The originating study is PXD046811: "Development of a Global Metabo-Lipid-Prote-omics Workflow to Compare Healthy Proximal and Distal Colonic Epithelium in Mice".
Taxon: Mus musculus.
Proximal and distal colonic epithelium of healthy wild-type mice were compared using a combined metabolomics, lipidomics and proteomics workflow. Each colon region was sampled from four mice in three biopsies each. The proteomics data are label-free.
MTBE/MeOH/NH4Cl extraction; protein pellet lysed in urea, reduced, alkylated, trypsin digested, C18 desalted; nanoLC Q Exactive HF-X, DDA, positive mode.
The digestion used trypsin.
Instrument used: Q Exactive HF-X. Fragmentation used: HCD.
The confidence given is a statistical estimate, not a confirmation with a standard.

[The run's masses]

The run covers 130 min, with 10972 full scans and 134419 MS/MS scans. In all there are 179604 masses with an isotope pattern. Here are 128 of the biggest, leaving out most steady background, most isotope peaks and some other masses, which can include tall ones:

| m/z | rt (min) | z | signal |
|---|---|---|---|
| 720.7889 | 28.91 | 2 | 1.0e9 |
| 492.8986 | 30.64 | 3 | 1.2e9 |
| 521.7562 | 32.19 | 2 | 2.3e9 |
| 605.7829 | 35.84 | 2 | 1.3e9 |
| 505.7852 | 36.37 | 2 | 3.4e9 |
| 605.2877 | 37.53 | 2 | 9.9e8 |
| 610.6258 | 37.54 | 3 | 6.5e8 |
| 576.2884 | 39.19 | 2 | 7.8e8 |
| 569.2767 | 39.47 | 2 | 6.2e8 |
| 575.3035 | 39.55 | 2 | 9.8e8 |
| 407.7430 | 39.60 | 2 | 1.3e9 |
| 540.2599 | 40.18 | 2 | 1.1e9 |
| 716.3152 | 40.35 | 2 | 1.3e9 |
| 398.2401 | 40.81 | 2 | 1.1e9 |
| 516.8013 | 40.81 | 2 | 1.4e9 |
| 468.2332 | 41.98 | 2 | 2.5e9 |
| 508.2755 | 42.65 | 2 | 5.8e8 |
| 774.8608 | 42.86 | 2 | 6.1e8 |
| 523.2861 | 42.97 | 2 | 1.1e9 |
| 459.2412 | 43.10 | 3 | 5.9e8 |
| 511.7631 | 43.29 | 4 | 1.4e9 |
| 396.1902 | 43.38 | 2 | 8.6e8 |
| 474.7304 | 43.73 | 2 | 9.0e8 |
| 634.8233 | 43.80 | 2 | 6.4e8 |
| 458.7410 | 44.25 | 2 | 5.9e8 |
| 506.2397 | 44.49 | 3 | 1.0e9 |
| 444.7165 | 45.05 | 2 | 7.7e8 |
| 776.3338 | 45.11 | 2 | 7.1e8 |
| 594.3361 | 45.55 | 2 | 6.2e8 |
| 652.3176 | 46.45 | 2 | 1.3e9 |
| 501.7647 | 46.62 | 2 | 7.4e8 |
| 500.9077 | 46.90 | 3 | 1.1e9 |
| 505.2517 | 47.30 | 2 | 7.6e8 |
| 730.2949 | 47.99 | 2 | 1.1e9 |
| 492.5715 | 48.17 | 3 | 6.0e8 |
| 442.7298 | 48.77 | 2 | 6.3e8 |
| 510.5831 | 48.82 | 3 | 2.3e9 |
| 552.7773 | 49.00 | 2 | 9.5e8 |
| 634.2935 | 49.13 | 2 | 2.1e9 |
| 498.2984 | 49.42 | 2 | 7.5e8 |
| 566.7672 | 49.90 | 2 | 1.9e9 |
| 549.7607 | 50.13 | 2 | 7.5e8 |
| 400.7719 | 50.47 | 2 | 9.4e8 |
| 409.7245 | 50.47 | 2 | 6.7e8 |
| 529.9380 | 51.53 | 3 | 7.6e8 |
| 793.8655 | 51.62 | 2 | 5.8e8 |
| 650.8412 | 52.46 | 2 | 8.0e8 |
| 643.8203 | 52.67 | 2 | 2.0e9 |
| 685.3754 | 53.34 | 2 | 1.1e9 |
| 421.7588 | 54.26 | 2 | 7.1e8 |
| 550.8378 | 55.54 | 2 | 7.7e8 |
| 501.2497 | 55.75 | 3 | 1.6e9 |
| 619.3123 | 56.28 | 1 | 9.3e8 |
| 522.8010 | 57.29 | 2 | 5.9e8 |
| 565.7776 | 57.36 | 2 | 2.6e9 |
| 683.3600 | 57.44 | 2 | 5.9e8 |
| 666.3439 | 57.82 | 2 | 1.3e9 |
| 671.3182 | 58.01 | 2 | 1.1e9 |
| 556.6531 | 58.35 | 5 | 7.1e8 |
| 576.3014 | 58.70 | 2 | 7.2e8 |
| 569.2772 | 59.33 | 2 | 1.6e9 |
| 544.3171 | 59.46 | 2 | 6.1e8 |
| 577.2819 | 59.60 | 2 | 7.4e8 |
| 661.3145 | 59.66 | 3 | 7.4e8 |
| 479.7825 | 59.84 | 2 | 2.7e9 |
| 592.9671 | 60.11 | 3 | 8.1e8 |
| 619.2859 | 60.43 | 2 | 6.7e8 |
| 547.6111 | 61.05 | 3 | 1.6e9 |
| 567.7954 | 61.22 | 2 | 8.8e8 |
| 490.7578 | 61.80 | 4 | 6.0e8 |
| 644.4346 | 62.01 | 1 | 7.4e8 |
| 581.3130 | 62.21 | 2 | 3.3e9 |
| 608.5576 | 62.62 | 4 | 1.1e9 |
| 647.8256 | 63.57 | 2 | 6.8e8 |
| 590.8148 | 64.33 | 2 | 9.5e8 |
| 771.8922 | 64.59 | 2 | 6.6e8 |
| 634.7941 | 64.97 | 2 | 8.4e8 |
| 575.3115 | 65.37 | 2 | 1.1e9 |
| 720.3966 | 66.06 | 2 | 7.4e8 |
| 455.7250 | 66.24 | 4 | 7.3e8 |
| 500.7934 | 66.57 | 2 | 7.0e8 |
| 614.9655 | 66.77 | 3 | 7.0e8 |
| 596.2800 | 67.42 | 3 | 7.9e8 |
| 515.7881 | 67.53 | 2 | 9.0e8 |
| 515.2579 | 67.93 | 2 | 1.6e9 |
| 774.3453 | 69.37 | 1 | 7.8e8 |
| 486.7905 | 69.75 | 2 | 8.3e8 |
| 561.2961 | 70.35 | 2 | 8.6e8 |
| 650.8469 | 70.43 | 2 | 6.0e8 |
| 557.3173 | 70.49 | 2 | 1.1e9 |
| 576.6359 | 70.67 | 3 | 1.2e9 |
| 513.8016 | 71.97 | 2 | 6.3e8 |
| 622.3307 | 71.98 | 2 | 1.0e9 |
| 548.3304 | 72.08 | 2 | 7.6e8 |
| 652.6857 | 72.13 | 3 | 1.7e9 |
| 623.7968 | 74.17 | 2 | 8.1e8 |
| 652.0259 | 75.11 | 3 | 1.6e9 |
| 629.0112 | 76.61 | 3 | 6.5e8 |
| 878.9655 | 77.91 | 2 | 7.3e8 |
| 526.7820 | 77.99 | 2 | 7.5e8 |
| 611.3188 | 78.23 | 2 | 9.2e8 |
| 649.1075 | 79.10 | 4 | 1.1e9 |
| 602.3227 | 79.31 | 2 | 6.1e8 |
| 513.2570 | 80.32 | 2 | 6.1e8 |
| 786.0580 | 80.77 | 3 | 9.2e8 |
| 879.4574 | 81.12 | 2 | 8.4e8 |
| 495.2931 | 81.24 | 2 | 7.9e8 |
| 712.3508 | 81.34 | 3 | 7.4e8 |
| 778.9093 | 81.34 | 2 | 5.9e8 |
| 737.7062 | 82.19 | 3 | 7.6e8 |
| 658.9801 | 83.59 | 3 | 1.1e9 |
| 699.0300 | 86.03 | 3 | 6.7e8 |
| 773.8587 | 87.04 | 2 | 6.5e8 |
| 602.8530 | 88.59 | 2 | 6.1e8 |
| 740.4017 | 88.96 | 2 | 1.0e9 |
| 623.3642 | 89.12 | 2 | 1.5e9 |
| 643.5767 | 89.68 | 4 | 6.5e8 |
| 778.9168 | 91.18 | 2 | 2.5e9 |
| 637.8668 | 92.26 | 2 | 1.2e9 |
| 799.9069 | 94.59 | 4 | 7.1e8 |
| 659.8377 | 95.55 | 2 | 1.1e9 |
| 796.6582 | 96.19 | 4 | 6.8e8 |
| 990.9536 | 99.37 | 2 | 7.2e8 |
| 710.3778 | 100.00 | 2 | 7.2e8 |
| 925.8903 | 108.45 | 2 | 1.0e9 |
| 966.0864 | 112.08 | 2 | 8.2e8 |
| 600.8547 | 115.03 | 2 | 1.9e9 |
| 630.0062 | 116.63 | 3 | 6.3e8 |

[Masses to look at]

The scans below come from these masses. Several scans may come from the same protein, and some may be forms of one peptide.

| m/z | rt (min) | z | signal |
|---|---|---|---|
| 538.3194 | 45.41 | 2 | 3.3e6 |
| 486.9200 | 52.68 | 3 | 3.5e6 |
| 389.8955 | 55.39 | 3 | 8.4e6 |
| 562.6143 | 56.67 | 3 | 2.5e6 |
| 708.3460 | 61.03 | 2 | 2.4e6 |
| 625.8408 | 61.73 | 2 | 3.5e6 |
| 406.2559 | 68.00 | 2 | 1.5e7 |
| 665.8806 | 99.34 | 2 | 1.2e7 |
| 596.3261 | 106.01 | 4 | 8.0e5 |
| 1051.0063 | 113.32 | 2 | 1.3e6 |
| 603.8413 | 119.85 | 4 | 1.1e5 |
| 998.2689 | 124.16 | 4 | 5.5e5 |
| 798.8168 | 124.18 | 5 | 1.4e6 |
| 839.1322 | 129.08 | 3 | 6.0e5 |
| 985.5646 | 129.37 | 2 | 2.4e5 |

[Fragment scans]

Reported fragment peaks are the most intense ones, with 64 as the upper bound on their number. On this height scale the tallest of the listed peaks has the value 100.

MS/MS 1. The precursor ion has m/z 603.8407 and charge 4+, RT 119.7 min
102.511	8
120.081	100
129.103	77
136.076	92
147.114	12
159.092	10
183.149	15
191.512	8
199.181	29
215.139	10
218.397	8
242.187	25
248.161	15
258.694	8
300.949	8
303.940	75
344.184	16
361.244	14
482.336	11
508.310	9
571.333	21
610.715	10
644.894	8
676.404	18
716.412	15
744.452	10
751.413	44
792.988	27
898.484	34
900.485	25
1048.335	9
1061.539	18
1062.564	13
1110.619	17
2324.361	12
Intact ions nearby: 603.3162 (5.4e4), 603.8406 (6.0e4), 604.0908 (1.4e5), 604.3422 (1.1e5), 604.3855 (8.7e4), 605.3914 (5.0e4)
Fragment matches: 120.081 (imm. F), 129.103 (y1-18), 136.076 (imm. Y), 147.114 (y1), 159.092 (imm. W), 215.139 (int LT), 242.187 (b2), 248.161 (y2), 361.244 (y3), 508.310 (y4), 571.333 (b10^2+), 676.404 (b12^2+), 751.413 (y6), 898.484 (y7), 1061.539 (y8)
Peptide matches:
  LKPGLEKDFLPLYFGWFLTK | 90%
From: 2',3'-cyclic-nucleotide 3'-phosphodiesterase (Cnp, P16330)

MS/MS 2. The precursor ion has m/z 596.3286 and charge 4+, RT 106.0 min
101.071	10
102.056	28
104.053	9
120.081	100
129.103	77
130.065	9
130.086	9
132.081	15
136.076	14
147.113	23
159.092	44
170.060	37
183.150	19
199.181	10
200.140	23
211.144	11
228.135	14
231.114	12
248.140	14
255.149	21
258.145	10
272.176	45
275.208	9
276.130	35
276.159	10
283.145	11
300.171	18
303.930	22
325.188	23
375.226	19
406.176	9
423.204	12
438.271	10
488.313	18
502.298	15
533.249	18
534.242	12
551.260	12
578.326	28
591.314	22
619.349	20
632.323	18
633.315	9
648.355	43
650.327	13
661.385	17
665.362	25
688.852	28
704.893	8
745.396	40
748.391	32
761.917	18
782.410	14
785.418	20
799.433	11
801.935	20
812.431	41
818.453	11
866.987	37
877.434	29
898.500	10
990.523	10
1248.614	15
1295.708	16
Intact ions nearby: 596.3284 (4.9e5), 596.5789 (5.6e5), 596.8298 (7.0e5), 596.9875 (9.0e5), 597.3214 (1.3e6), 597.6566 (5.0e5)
Fragment matches: 101.071 (a1), 102.056 (imm. E), 120.081 (imm. F), 129.103 (y1-18), 130.086 (y1-17), 147.113 (y1), 248.140 (a2), 275.208 (y2), 276.130 (b2), 325.188 (int QVP), 406.176 (b3-17), 423.204 (b3), 438.271 (int QVPL), 533.249 (b4-18), 534.242 (b4-17), 551.260 (b4), 578.326 (y15^3+), 591.314 (y10-17^2+), 632.323 (b5-18), 633.315 (b5-17), 648.355 (y11^2+), 650.327 (b5), 661.385 (y6), 704.893 (y12^2+), 761.917 (y13^2+), 818.453 (y14^2+), 866.987 (y15^2+), 1295.708 (y11)
Peptide matches:
  QFFQVPLNIPKDFFGETVKK | 99%
From: Glutathione S-transferase kappa 1 (Gstk1, Q9DCM2)
Probable second peptide in the scan: WLIKEELEEMLVEK (3+, m/z 596.99): 300.171 (b2), 375.226 (y3), 619.349 (y5), 748.391 (y6), 799.433 (b6), 877.434 (y7), 990.523 (y8)

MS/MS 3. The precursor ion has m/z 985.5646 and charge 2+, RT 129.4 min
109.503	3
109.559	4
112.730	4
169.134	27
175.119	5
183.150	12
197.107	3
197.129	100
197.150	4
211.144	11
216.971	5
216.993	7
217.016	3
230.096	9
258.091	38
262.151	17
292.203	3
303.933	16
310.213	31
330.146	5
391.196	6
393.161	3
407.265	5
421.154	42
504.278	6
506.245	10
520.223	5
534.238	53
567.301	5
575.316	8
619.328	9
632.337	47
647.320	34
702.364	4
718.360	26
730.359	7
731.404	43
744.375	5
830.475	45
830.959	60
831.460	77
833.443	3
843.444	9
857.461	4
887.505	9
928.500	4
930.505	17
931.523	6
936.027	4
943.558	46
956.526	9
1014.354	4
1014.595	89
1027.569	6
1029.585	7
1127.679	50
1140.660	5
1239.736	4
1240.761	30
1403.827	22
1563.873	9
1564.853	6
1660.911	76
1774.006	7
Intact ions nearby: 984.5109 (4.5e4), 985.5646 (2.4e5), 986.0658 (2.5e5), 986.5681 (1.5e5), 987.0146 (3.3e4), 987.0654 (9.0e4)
Fragment matches: 169.134 (a2), 175.119 (y1), 183.150 (int PI-28), 197.129 (b2), 211.144 (int PI), 230.096 (int PC(cam)-28), 258.091 (int PC(cam)), 262.151 (y2), 292.203 (b3-18), 310.213 (b3), 391.196 (y3), 407.265 (b4), 421.154 (int PC(cam)Y), 504.278 (y4), 534.238 (int IPC(cam)Y), 567.301 (b5), 575.316 (y5), 632.337 (y6), 647.320 (int PC(cam)YLI), 702.364 (a6), 718.360 (int PC(cam)YLIA), 730.359 (b6), 731.404 (y7), 744.375 (int PIPC(cam)YL), 830.475 (y8), 830.959 (y15^2+), 831.460 (y15^2+ M+1), 843.444 (b7), 887.505 (y16^2+), 936.027 (y17^2+), 943.558 (y9), 956.526 (b8), 1014.595 (y10), 1027.569 (b9), 1127.679 (y11), 1140.660 (b10), 1240.761 (y12), 1403.827 (y13), 1660.911 (y15), 1774.006 (y16)
Peptide matches:
  VPIPC(cam)YLIALVVGALESR | 99%
From: Leukotriene A-4 hydrolase (Lta4h, P24527)

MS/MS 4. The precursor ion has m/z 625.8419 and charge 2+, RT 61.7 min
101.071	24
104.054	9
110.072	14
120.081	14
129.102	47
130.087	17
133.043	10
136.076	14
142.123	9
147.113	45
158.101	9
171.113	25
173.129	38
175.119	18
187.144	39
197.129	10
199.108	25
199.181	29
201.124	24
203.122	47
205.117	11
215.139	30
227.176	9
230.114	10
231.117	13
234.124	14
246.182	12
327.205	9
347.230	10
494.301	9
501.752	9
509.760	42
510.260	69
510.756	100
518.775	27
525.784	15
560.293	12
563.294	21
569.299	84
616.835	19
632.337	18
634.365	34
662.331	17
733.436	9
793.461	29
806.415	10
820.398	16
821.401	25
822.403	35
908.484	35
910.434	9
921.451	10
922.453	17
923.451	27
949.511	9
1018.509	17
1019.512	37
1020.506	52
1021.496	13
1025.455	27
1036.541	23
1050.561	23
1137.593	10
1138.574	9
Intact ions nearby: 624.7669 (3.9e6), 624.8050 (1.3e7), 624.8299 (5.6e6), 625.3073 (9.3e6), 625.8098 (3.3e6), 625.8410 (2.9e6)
Fragment matches: 101.071 (imm. Q), 120.081 (imm. F), 129.102 (y1-18), 130.087 (y1-17), 147.113 (y1), 187.144 (a2), 197.129 (b2-18), 215.139 (b2), 246.182 (y2), 347.230 (y3), 494.301 (y4), 510.260 (y9-17^2+), 518.775 (y9^2+), 560.293 (y10-18^2+), 569.299 (y10^2+), 616.835 (p-18^2+), 793.461 (y7), 908.484 (y8), 1019.512 (y9-17), 1036.541 (y9), 1137.593 (y10)
Peptide matches:
  ITQDGNKFTVK | 99%
From: Fatty acid-binding protein, intestinal (Fabp2, P55050)

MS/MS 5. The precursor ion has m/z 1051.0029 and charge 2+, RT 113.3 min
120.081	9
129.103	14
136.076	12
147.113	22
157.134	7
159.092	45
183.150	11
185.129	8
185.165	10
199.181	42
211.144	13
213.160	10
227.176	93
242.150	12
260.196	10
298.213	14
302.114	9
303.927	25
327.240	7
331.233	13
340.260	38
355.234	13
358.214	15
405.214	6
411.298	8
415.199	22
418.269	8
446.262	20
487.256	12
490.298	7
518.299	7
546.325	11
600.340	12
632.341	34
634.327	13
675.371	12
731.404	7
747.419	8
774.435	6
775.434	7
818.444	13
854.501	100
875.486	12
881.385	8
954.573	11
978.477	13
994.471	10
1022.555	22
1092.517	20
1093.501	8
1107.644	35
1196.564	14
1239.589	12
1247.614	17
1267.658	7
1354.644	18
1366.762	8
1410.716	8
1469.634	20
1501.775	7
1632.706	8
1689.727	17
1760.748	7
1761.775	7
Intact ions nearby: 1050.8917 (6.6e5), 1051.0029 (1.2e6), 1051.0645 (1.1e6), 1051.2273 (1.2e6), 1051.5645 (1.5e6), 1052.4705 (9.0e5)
Fragment matches: 120.081 (imm. F), 129.103 (y1-18), 136.076 (imm. Y), 147.113 (y1), 157.134 (int LA-28), 159.092 (imm. W), 185.129 (int LA), 199.181 (a2), 227.176 (b2), 242.150 (int LAG), 260.196 (y2), 298.213 (int LLA), 302.114 (int WD), 331.233 (y3), 340.260 (b3), 355.234 (int LLAG), 405.214 (int LAGY), 411.298 (b4), 446.262 (y4), 632.341 (y5), 731.404 (y6), 818.444 (y7), 978.477 (y8), 1092.517 (y9), 1239.589 (y10), 1469.634 (y12), 1632.706 (y13), 1689.727 (y14), 1760.748 (y15)
Peptide matches:
  LLLAGYDDFNC(cam)SVWDALK at M+1 | 85%
From: Guanine nucleotide-binding protein subunit beta-4 (Gnb4, P29387)

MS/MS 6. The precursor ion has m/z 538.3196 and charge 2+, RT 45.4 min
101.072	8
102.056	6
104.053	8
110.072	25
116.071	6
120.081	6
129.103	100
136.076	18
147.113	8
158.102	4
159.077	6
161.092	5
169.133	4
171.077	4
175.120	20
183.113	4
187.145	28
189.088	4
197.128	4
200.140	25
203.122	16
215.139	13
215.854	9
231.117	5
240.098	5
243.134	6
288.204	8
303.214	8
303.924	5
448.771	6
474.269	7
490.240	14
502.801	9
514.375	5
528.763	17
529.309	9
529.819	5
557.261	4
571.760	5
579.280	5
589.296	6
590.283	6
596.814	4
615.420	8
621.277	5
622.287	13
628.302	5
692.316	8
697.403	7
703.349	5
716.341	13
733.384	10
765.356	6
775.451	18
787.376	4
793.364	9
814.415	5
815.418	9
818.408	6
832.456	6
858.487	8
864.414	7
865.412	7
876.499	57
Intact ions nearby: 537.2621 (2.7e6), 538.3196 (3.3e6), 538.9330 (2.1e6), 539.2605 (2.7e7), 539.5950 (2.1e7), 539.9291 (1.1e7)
Fragment matches: 175.120 (y1), 183.113 (b2-17), 200.140 (b2), 288.204 (y2), 502.801 (y8^2+), 514.375 (y4), 529.309 (p-18^2+), 615.420 (y5), 775.451 (y6), 858.487 (y7-18), 876.499 (y7)
Peptide matches:
  AKTC(cam)TIILR | 99%
From: T-complex protein 1 subunit eta (Cct7, P80313)

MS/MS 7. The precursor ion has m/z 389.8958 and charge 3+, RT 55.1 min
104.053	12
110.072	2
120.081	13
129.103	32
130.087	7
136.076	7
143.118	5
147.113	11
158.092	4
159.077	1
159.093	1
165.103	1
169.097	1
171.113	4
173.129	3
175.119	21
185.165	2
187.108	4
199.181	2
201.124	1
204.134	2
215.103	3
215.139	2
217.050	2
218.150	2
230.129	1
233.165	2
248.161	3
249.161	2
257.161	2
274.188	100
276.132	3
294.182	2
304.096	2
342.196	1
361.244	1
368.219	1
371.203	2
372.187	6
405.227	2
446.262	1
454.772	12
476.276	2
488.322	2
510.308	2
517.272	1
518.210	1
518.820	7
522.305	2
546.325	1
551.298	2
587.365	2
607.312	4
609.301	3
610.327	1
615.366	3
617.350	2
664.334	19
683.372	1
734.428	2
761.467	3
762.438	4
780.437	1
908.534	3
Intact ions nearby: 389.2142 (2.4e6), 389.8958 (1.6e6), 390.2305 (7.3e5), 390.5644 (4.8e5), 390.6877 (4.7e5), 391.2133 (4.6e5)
Fragment matches: 104.053 (imm. M), 120.081 (imm. F), 129.103 (y1-18), 130.087 (y1-17), 147.113 (y1), 204.134 (y3^2+), 294.182 (y2), 405.227 (int FTR), 446.262 (y7-17^2+), 454.772 (y7^2+), 510.308 (y8-17^2+), 518.820 (y8^2+), 761.467 (y6), 908.534 (y7)
Peptide matches:
  MKFTRPLFK | 99%
From: Leukotriene A-4 hydrolase (Lta4h, P24527)
Probable second peptide in the scan: LGMDLTK (2+, m/z 389.21): 171.113 (b2), 248.161 (y2), 361.244 (y3), 476.276 (y4), 607.312 (y5), 664.334 (y6)

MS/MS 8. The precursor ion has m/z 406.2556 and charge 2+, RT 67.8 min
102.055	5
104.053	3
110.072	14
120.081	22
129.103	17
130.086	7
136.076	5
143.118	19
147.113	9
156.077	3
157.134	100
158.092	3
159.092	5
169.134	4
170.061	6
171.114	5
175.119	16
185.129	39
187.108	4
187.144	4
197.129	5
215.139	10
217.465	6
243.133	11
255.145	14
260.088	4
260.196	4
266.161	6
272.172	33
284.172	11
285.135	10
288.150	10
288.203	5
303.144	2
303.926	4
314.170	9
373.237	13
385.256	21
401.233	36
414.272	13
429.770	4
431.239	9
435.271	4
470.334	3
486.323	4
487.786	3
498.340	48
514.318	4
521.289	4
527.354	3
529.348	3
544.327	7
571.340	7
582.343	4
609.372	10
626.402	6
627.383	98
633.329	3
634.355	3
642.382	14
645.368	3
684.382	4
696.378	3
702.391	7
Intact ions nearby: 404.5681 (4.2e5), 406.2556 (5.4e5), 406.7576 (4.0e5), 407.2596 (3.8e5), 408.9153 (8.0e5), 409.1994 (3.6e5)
Fragment matches: 102.055 (imm. E), 157.134 (a2), 158.092 (y1-17), 175.119 (y1), 185.129 (b2), 215.139 (int LE-28), 243.133 (int LE), 255.145 (y2-17), 272.172 (y2), 314.170 (b3), 385.256 (y3), 498.340 (y4), 609.372 (y5-18), 627.383 (y5)
Peptide matches:
  ALEIIPR | 80%
From: T-complex protein 1 subunit eta (Cct7, P80313), if the peptide is right

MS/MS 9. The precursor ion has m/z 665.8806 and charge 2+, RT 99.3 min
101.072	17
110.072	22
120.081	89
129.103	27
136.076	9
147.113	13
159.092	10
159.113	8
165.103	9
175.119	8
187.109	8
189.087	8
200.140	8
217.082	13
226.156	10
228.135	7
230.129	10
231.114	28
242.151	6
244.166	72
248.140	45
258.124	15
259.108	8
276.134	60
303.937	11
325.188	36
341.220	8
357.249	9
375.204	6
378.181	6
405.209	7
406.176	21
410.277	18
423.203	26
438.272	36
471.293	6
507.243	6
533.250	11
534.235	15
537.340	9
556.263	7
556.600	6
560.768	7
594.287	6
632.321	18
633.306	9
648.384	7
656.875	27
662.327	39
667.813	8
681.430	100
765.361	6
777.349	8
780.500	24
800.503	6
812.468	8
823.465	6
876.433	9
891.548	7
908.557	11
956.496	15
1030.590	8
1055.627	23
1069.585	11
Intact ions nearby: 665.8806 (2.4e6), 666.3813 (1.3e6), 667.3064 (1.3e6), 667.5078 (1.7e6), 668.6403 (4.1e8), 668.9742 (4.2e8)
Compared with scan 2, the neutral mass is about 1051.54 Da lighter. Shared peaks include that scan's b2, b3 and y1. Moved by the same mass, divided by the ion's charge: that scan's y11 to 244.166 (y2 here), y15^2+ to 341.220 (y6^2+ here).
Fragment matches: 101.072 (a1), 120.081 (imm. F), 129.103 (y1-18), 147.113 (y1), 200.140 (int QV-28), 226.156 (y2-18), 228.135 (int QV), 244.166 (y2), 248.140 (a2), 258.124 (b2-18), 259.108 (b2-17), 276.134 (b2), 325.188 (int QVP), 341.220 (y6^2+), 357.249 (y3), 375.204 (int FQV), 406.176 (b3-17), 423.203 (b3), 438.272 (int QVPL), 471.293 (y4), 533.250 (b4-18), 534.235 (b4-17), 632.321 (b5-18), 633.306 (b5-17), 656.875 (p-18^2+), 681.430 (y6), 780.500 (y7), 908.557 (y8), 956.496 (b8-18), 1055.627 (y9), 1069.585 (b9-18)
Peptide matches:
  QFFQVPLNIPK | 99%
From: Glutathione S-transferase kappa 1 (Gstk1, Q9DCM2)

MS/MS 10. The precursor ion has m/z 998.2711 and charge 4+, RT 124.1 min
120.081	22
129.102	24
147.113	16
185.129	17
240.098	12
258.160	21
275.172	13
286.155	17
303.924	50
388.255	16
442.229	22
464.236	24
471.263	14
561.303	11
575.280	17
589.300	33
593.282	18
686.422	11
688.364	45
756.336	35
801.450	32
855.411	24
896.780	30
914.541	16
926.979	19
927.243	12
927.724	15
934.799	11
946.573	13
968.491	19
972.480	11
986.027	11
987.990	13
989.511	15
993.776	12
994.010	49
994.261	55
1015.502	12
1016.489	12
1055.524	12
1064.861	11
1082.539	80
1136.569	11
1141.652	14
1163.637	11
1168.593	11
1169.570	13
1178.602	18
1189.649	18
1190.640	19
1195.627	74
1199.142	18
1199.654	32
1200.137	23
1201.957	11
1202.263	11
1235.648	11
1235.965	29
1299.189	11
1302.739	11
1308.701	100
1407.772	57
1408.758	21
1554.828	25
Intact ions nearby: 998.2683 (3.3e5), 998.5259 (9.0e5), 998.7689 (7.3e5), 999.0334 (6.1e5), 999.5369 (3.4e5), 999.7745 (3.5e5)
Fragment matches: 120.081 (imm. F), 129.102 (y1-18), 147.113 (y1), 258.160 (a2), 275.172 (y2), 286.155 (b2), 388.255 (y3), 686.422 (y6), 896.780 (b24^3+), 926.979 (y33^4+), 946.573 (y8), 972.480 (b26^3+), 993.776 (p-18^4+), 994.010 (p-17^4+), 994.261 (p-17^4+ M+1), 1015.502 (b27^3+), 1163.637 (y20^2+), 1168.593 (b21^2+), 1189.649 (y10), 1190.640 (y21-17^2+), 1199.142 (y21^2+), 1199.654 (y21^2+ M+1), 1201.957 (y32^3+), 1235.648 (y33^3+), 1299.189 (y23^2+), 1302.739 (y11)
Peptide matches:
  WVTAKEEDLSSFSIADLKDLSSHQLNEFLAQVLQK | 90%
From: Leukotriene A-4 hydrolase (Lta4h, P24527)
Probable second peptide in the scan: LAEQFVLLNLVYETTDK (2+, m/z 998.54): 185.129 (b2), 442.229 (b4), 464.236 (y4), 589.300 (b5), 593.282 (y5), 688.364 (b6), 756.336 (y6), 801.450 (b7), 855.411 (y7), 914.541 (b8), 968.491 (y8), 1082.539 (y9), 1195.627 (y10), 1308.701 (y11), 1407.772 (y12)

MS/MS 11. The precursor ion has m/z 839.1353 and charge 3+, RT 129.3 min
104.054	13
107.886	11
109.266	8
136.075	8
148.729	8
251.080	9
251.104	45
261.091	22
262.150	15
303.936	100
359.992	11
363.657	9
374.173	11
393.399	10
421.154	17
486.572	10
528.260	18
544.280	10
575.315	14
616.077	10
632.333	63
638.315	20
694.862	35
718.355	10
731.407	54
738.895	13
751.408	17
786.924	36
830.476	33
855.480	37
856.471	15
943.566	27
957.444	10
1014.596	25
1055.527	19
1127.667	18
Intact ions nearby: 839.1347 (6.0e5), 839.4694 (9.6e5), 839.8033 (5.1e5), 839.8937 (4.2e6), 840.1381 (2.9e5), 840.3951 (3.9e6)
Against scan 3, the neutral mass is about 545.27 Da heavier. Shared peaks include that scan's y2, y5, y6, y7, y8, y9, y10 and y11. Moved by the same mass: scan 3's b3 to 855.480 (b7 here).
Fragment matches: 136.075 (imm. Y), 262.150 (y2), 374.173 (y3-17), 421.154 (int PC(cam)Y), 528.260 (b4-18), 575.315 (y5), 632.333 (y6), 638.315 (b10^2+), 694.862 (b11^2+), 731.407 (y7), 751.408 (b12^2+), 786.924 (b13^2+), 830.476 (y8), 855.480 (b7), 943.566 (y9), 1014.596 (y10), 1127.667 (y11)
Peptide matches:
  FNQRVPIPC(cam)YLIALVVGALESR | 90%
From: Leukotriene A-4 hydrolase (Lta4h, P24527)

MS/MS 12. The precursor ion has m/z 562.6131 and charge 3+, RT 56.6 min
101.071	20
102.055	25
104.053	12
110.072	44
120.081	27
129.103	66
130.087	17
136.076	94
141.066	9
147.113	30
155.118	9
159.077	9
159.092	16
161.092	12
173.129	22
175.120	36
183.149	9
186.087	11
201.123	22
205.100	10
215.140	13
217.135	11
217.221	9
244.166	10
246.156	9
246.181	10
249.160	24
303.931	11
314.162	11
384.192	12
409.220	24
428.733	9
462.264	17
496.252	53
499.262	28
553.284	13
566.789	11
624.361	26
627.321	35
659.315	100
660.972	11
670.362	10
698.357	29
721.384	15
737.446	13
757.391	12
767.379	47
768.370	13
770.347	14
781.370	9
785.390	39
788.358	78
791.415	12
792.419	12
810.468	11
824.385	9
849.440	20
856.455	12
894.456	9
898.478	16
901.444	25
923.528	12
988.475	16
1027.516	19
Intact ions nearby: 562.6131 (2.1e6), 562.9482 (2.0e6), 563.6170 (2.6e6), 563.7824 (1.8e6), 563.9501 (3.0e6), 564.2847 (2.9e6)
Fragment matches: 101.071 (imm. Q), 102.055 (imm. E), 136.076 (imm. Y), 141.066 (int AS-18), 159.077 (int AS), 173.129 (int SL-28), 175.120 (y1), 201.123 (int SL), 246.156 (y2), 314.162 (b5^2+), 384.192 (b7-18^2+), 409.220 (y3), 496.252 (y4), 499.262 (b4), 627.321 (b5), 659.315 (y5), 670.362 (a6), 698.357 (b6), 757.391 (a7), 767.379 (b7-18), 768.370 (b7-17), 770.347 (y6-18), 785.390 (b7), 788.358 (y6), 898.478 (b8), 901.444 (y7), 988.475 (y8), 1027.516 (b9)
Peptide matches:
  NRIDQASLEYSYAR | 99%
From: RAB6-interacting golgin (Gorab, Q8BRM2)

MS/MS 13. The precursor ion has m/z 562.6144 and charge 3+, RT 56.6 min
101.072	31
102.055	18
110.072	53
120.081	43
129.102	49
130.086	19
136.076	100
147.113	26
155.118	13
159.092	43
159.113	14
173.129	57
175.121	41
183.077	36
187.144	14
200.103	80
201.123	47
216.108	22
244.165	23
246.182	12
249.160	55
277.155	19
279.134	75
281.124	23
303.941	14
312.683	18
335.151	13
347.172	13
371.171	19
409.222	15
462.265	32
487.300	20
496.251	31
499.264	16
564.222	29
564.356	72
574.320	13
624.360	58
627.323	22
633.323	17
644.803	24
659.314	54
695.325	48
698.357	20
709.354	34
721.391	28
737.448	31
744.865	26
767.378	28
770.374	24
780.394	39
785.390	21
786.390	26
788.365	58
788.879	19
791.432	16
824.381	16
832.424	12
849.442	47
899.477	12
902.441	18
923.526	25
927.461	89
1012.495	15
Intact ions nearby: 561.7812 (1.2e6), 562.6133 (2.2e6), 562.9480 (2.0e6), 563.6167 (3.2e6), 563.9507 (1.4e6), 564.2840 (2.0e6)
The same precursor as scan 12 and at about the same time. The peaks in common include that scan's b5, b6, b7, y1, y3, y4, y5 and y6.
Fragment matches: 101.072 (imm. Q), 102.055 (imm. E), 136.076 (imm. Y), 175.121 (y1), 409.222 (y3), 496.251 (y4), 499.264 (b4), 627.323 (b5), 659.314 (y5), 698.357 (b6), 767.378 (b7-18), 785.390 (b7), 786.390 (y13^2+), 788.365 (y6)
Peptide matches:
  NRIDQASLEYSYAR | 99%
From: RAB6-interacting golgin (Gorab, Q8BRM2)
Probable second peptide in the scan: TTWLHQALR (2+, m/z 563.31): 487.300 (y4), 624.360 (y5), 737.448 (y6), 923.526 (y7)

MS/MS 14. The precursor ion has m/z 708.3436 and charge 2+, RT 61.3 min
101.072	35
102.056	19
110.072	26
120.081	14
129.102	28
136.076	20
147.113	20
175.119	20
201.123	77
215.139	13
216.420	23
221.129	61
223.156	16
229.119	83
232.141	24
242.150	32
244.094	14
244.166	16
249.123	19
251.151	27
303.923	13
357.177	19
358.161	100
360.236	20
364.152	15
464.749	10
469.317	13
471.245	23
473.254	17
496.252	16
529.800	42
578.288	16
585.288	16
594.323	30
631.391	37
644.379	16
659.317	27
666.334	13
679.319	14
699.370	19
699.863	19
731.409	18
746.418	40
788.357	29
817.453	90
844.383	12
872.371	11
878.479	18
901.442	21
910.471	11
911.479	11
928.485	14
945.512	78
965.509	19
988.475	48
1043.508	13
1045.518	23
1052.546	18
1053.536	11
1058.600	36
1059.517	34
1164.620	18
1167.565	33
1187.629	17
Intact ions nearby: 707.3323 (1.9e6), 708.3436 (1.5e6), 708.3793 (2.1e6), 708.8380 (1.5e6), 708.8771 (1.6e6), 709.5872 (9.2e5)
Against scan 12, the neutral mass is about 270.14 Da lighter. Shared peaks include scan 12's y1, y4, y5, y6, y7 and y8. Moved by the same mass: that scan's b4 to 229.119 (b2 here), b5 to 357.177 (b3 here).
Fragment matches: 101.072 (imm. Q), 102.056 (imm. E), 136.076 (imm. Y), 175.119 (y1), 201.123 (a2), 229.119 (b2), 357.177 (b3), 496.252 (y4), 585.288 (y10-18^2+), 659.317 (y5), 788.357 (y6), 901.442 (y7), 988.475 (y8), 1059.517 (y9)
Peptide matches:
  IDQASLEYSYAR | 99%
From: RAB6-interacting golgin (Gorab, Q8BRM2)
Probable second peptide in the scan: DLELQADSAIKGR (2+, m/z 708.38): 232.141 (y2), 358.161 (b3), 360.236 (y3), 471.245 (b4), 631.391 (y6), 746.418 (y7), 817.453 (y8), 945.512 (y9), 1058.600 (y10)

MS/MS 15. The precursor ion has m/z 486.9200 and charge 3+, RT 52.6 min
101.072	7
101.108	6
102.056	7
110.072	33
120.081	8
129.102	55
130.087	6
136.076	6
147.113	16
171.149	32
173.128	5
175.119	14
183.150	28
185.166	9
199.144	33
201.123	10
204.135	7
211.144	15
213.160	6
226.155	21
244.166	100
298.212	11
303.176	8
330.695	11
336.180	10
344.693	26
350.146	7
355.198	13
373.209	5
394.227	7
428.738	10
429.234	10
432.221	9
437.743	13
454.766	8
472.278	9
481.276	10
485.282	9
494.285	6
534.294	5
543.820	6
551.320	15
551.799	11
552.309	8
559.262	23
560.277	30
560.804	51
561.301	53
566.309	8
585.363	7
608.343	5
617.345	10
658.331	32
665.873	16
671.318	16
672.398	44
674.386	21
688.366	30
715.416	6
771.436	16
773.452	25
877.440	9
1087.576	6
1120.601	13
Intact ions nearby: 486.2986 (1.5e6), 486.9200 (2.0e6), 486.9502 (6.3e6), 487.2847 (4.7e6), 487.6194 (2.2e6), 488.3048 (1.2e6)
Fragment matches: 101.072 (imm. Q), 102.056 (imm. E), 175.119 (y1), 303.176 (y2), 432.221 (y3), 559.262 (b4), 560.277 (y4), 658.331 (b5), 671.318 (y5-17)
Peptide matches:
  SRWEVLQQEQR | 90%
From: RAB6-interacting golgin (Gorab, Q8BRM2)
Probable second peptide in the scan: KPLPDHVSIVEPK (3+, m/z 486.95): 147.113 (y1), 226.155 (b2), 244.166 (y2), 373.209 (y3), 472.278 (y4), 551.320 (b5), 585.363 (y5), 672.398 (y6), 1120.601 (y10)

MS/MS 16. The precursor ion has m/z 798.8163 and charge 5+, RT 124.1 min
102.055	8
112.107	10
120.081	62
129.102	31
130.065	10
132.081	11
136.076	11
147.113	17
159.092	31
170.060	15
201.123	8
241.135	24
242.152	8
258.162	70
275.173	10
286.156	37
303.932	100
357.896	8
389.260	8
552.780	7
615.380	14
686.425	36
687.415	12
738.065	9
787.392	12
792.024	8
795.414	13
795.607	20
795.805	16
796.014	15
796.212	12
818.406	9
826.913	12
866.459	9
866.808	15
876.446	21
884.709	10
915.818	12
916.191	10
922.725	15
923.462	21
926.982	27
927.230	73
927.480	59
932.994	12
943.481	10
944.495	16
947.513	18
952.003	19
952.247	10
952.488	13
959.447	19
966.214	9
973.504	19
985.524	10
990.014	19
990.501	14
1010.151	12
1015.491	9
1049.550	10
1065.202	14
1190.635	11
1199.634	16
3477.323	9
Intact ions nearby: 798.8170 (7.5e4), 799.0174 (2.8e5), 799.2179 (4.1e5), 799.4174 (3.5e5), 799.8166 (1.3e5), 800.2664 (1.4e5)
Same neutral mass as scan 10, at another charge and at about the same time. The peaks in common include that scan's b2, b27^3+, y1, y2 and y6.
Fragment matches: 102.055 (imm. E), 120.081 (imm. F), 129.102 (y1-18), 147.113 (y1), 159.092 (imm. W), 258.162 (a2), 275.173 (y2), 286.156 (b2), 615.380 (y5), 686.425 (y6), 795.414 (p-17^5+), 866.459 (y23^3+), 944.495 (y25^3+), 959.447 (b8), 973.504 (y26^3+), 985.524 (y17^2+), 1015.491 (b27^3+), 1049.550 (y18^2+), 1190.635 (y21-17^2+)
Peptide matches:
  WVTAKEEDLSSFSIADLKDLSSHQLNEFLAQVLQK | 90%
From: Leukotriene A-4 hydrolase (Lta4h, P24527)

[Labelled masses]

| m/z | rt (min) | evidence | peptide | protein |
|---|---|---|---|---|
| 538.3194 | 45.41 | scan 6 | AKTC(cam)TIILR | Cct7 |
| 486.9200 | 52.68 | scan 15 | SRWEVLQQEQR | Gorab |
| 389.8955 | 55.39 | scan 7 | MKFTRPLFK | Lta4h |
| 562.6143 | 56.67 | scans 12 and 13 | NRIDQASLEYSYAR | Gorab |
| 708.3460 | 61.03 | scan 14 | IDQASLEYSYAR | Gorab |
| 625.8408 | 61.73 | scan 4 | ITQDGNKFTVK | Fabp2 |
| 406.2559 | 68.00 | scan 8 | ALEIIPR (uncertain) | Cct7, if the peptide is right |
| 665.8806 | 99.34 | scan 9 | QFFQVPLNIPK | Gstk1 |
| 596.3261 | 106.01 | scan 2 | QFFQVPLNIPKDFFGETVKK | Gstk1 |
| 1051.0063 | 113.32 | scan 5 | LLLAGYDDFNC(cam)SVWDALK at M+1 | Gnb4 |
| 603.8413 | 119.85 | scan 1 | LKPGLEKDFLPLYFGWFLTK | Cnp |
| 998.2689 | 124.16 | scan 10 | WVTAKEEDLSSFSIADLKDLSSHQLNEFLAQVLQK | Lta4h |
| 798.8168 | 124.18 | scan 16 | WVTAKEEDLSSFSIADLKDLSSHQLNEFLAQVLQK | Lta4h |
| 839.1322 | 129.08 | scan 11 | FNQRVPIPC(cam)YLIALVVGALESR | Lta4h |
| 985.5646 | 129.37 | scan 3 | VPIPC(cam)YLIALVVGALESR | Lta4h |

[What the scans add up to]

- Scans 2 and 9: 2 peptides of Glutathione S-transferase kappa 1 (Gstk1, Q9DCM2). These scans cover residues 75-94 of its 226 residues.
- Scans 3, 7, 10, 11 and 16: 4 peptides of Leukotriene A-4 hydrolase (Lta4h, P24527). These scans cover residues 192-213, 476-510 and 565-573 of its 611 residues.
- Scans 12, 13, 14 and 15: 3 peptides of RAB6-interacting golgin (Gorab, Q8BRM2). These scans cover residues 144-154 and 208-221 of its 368 residues.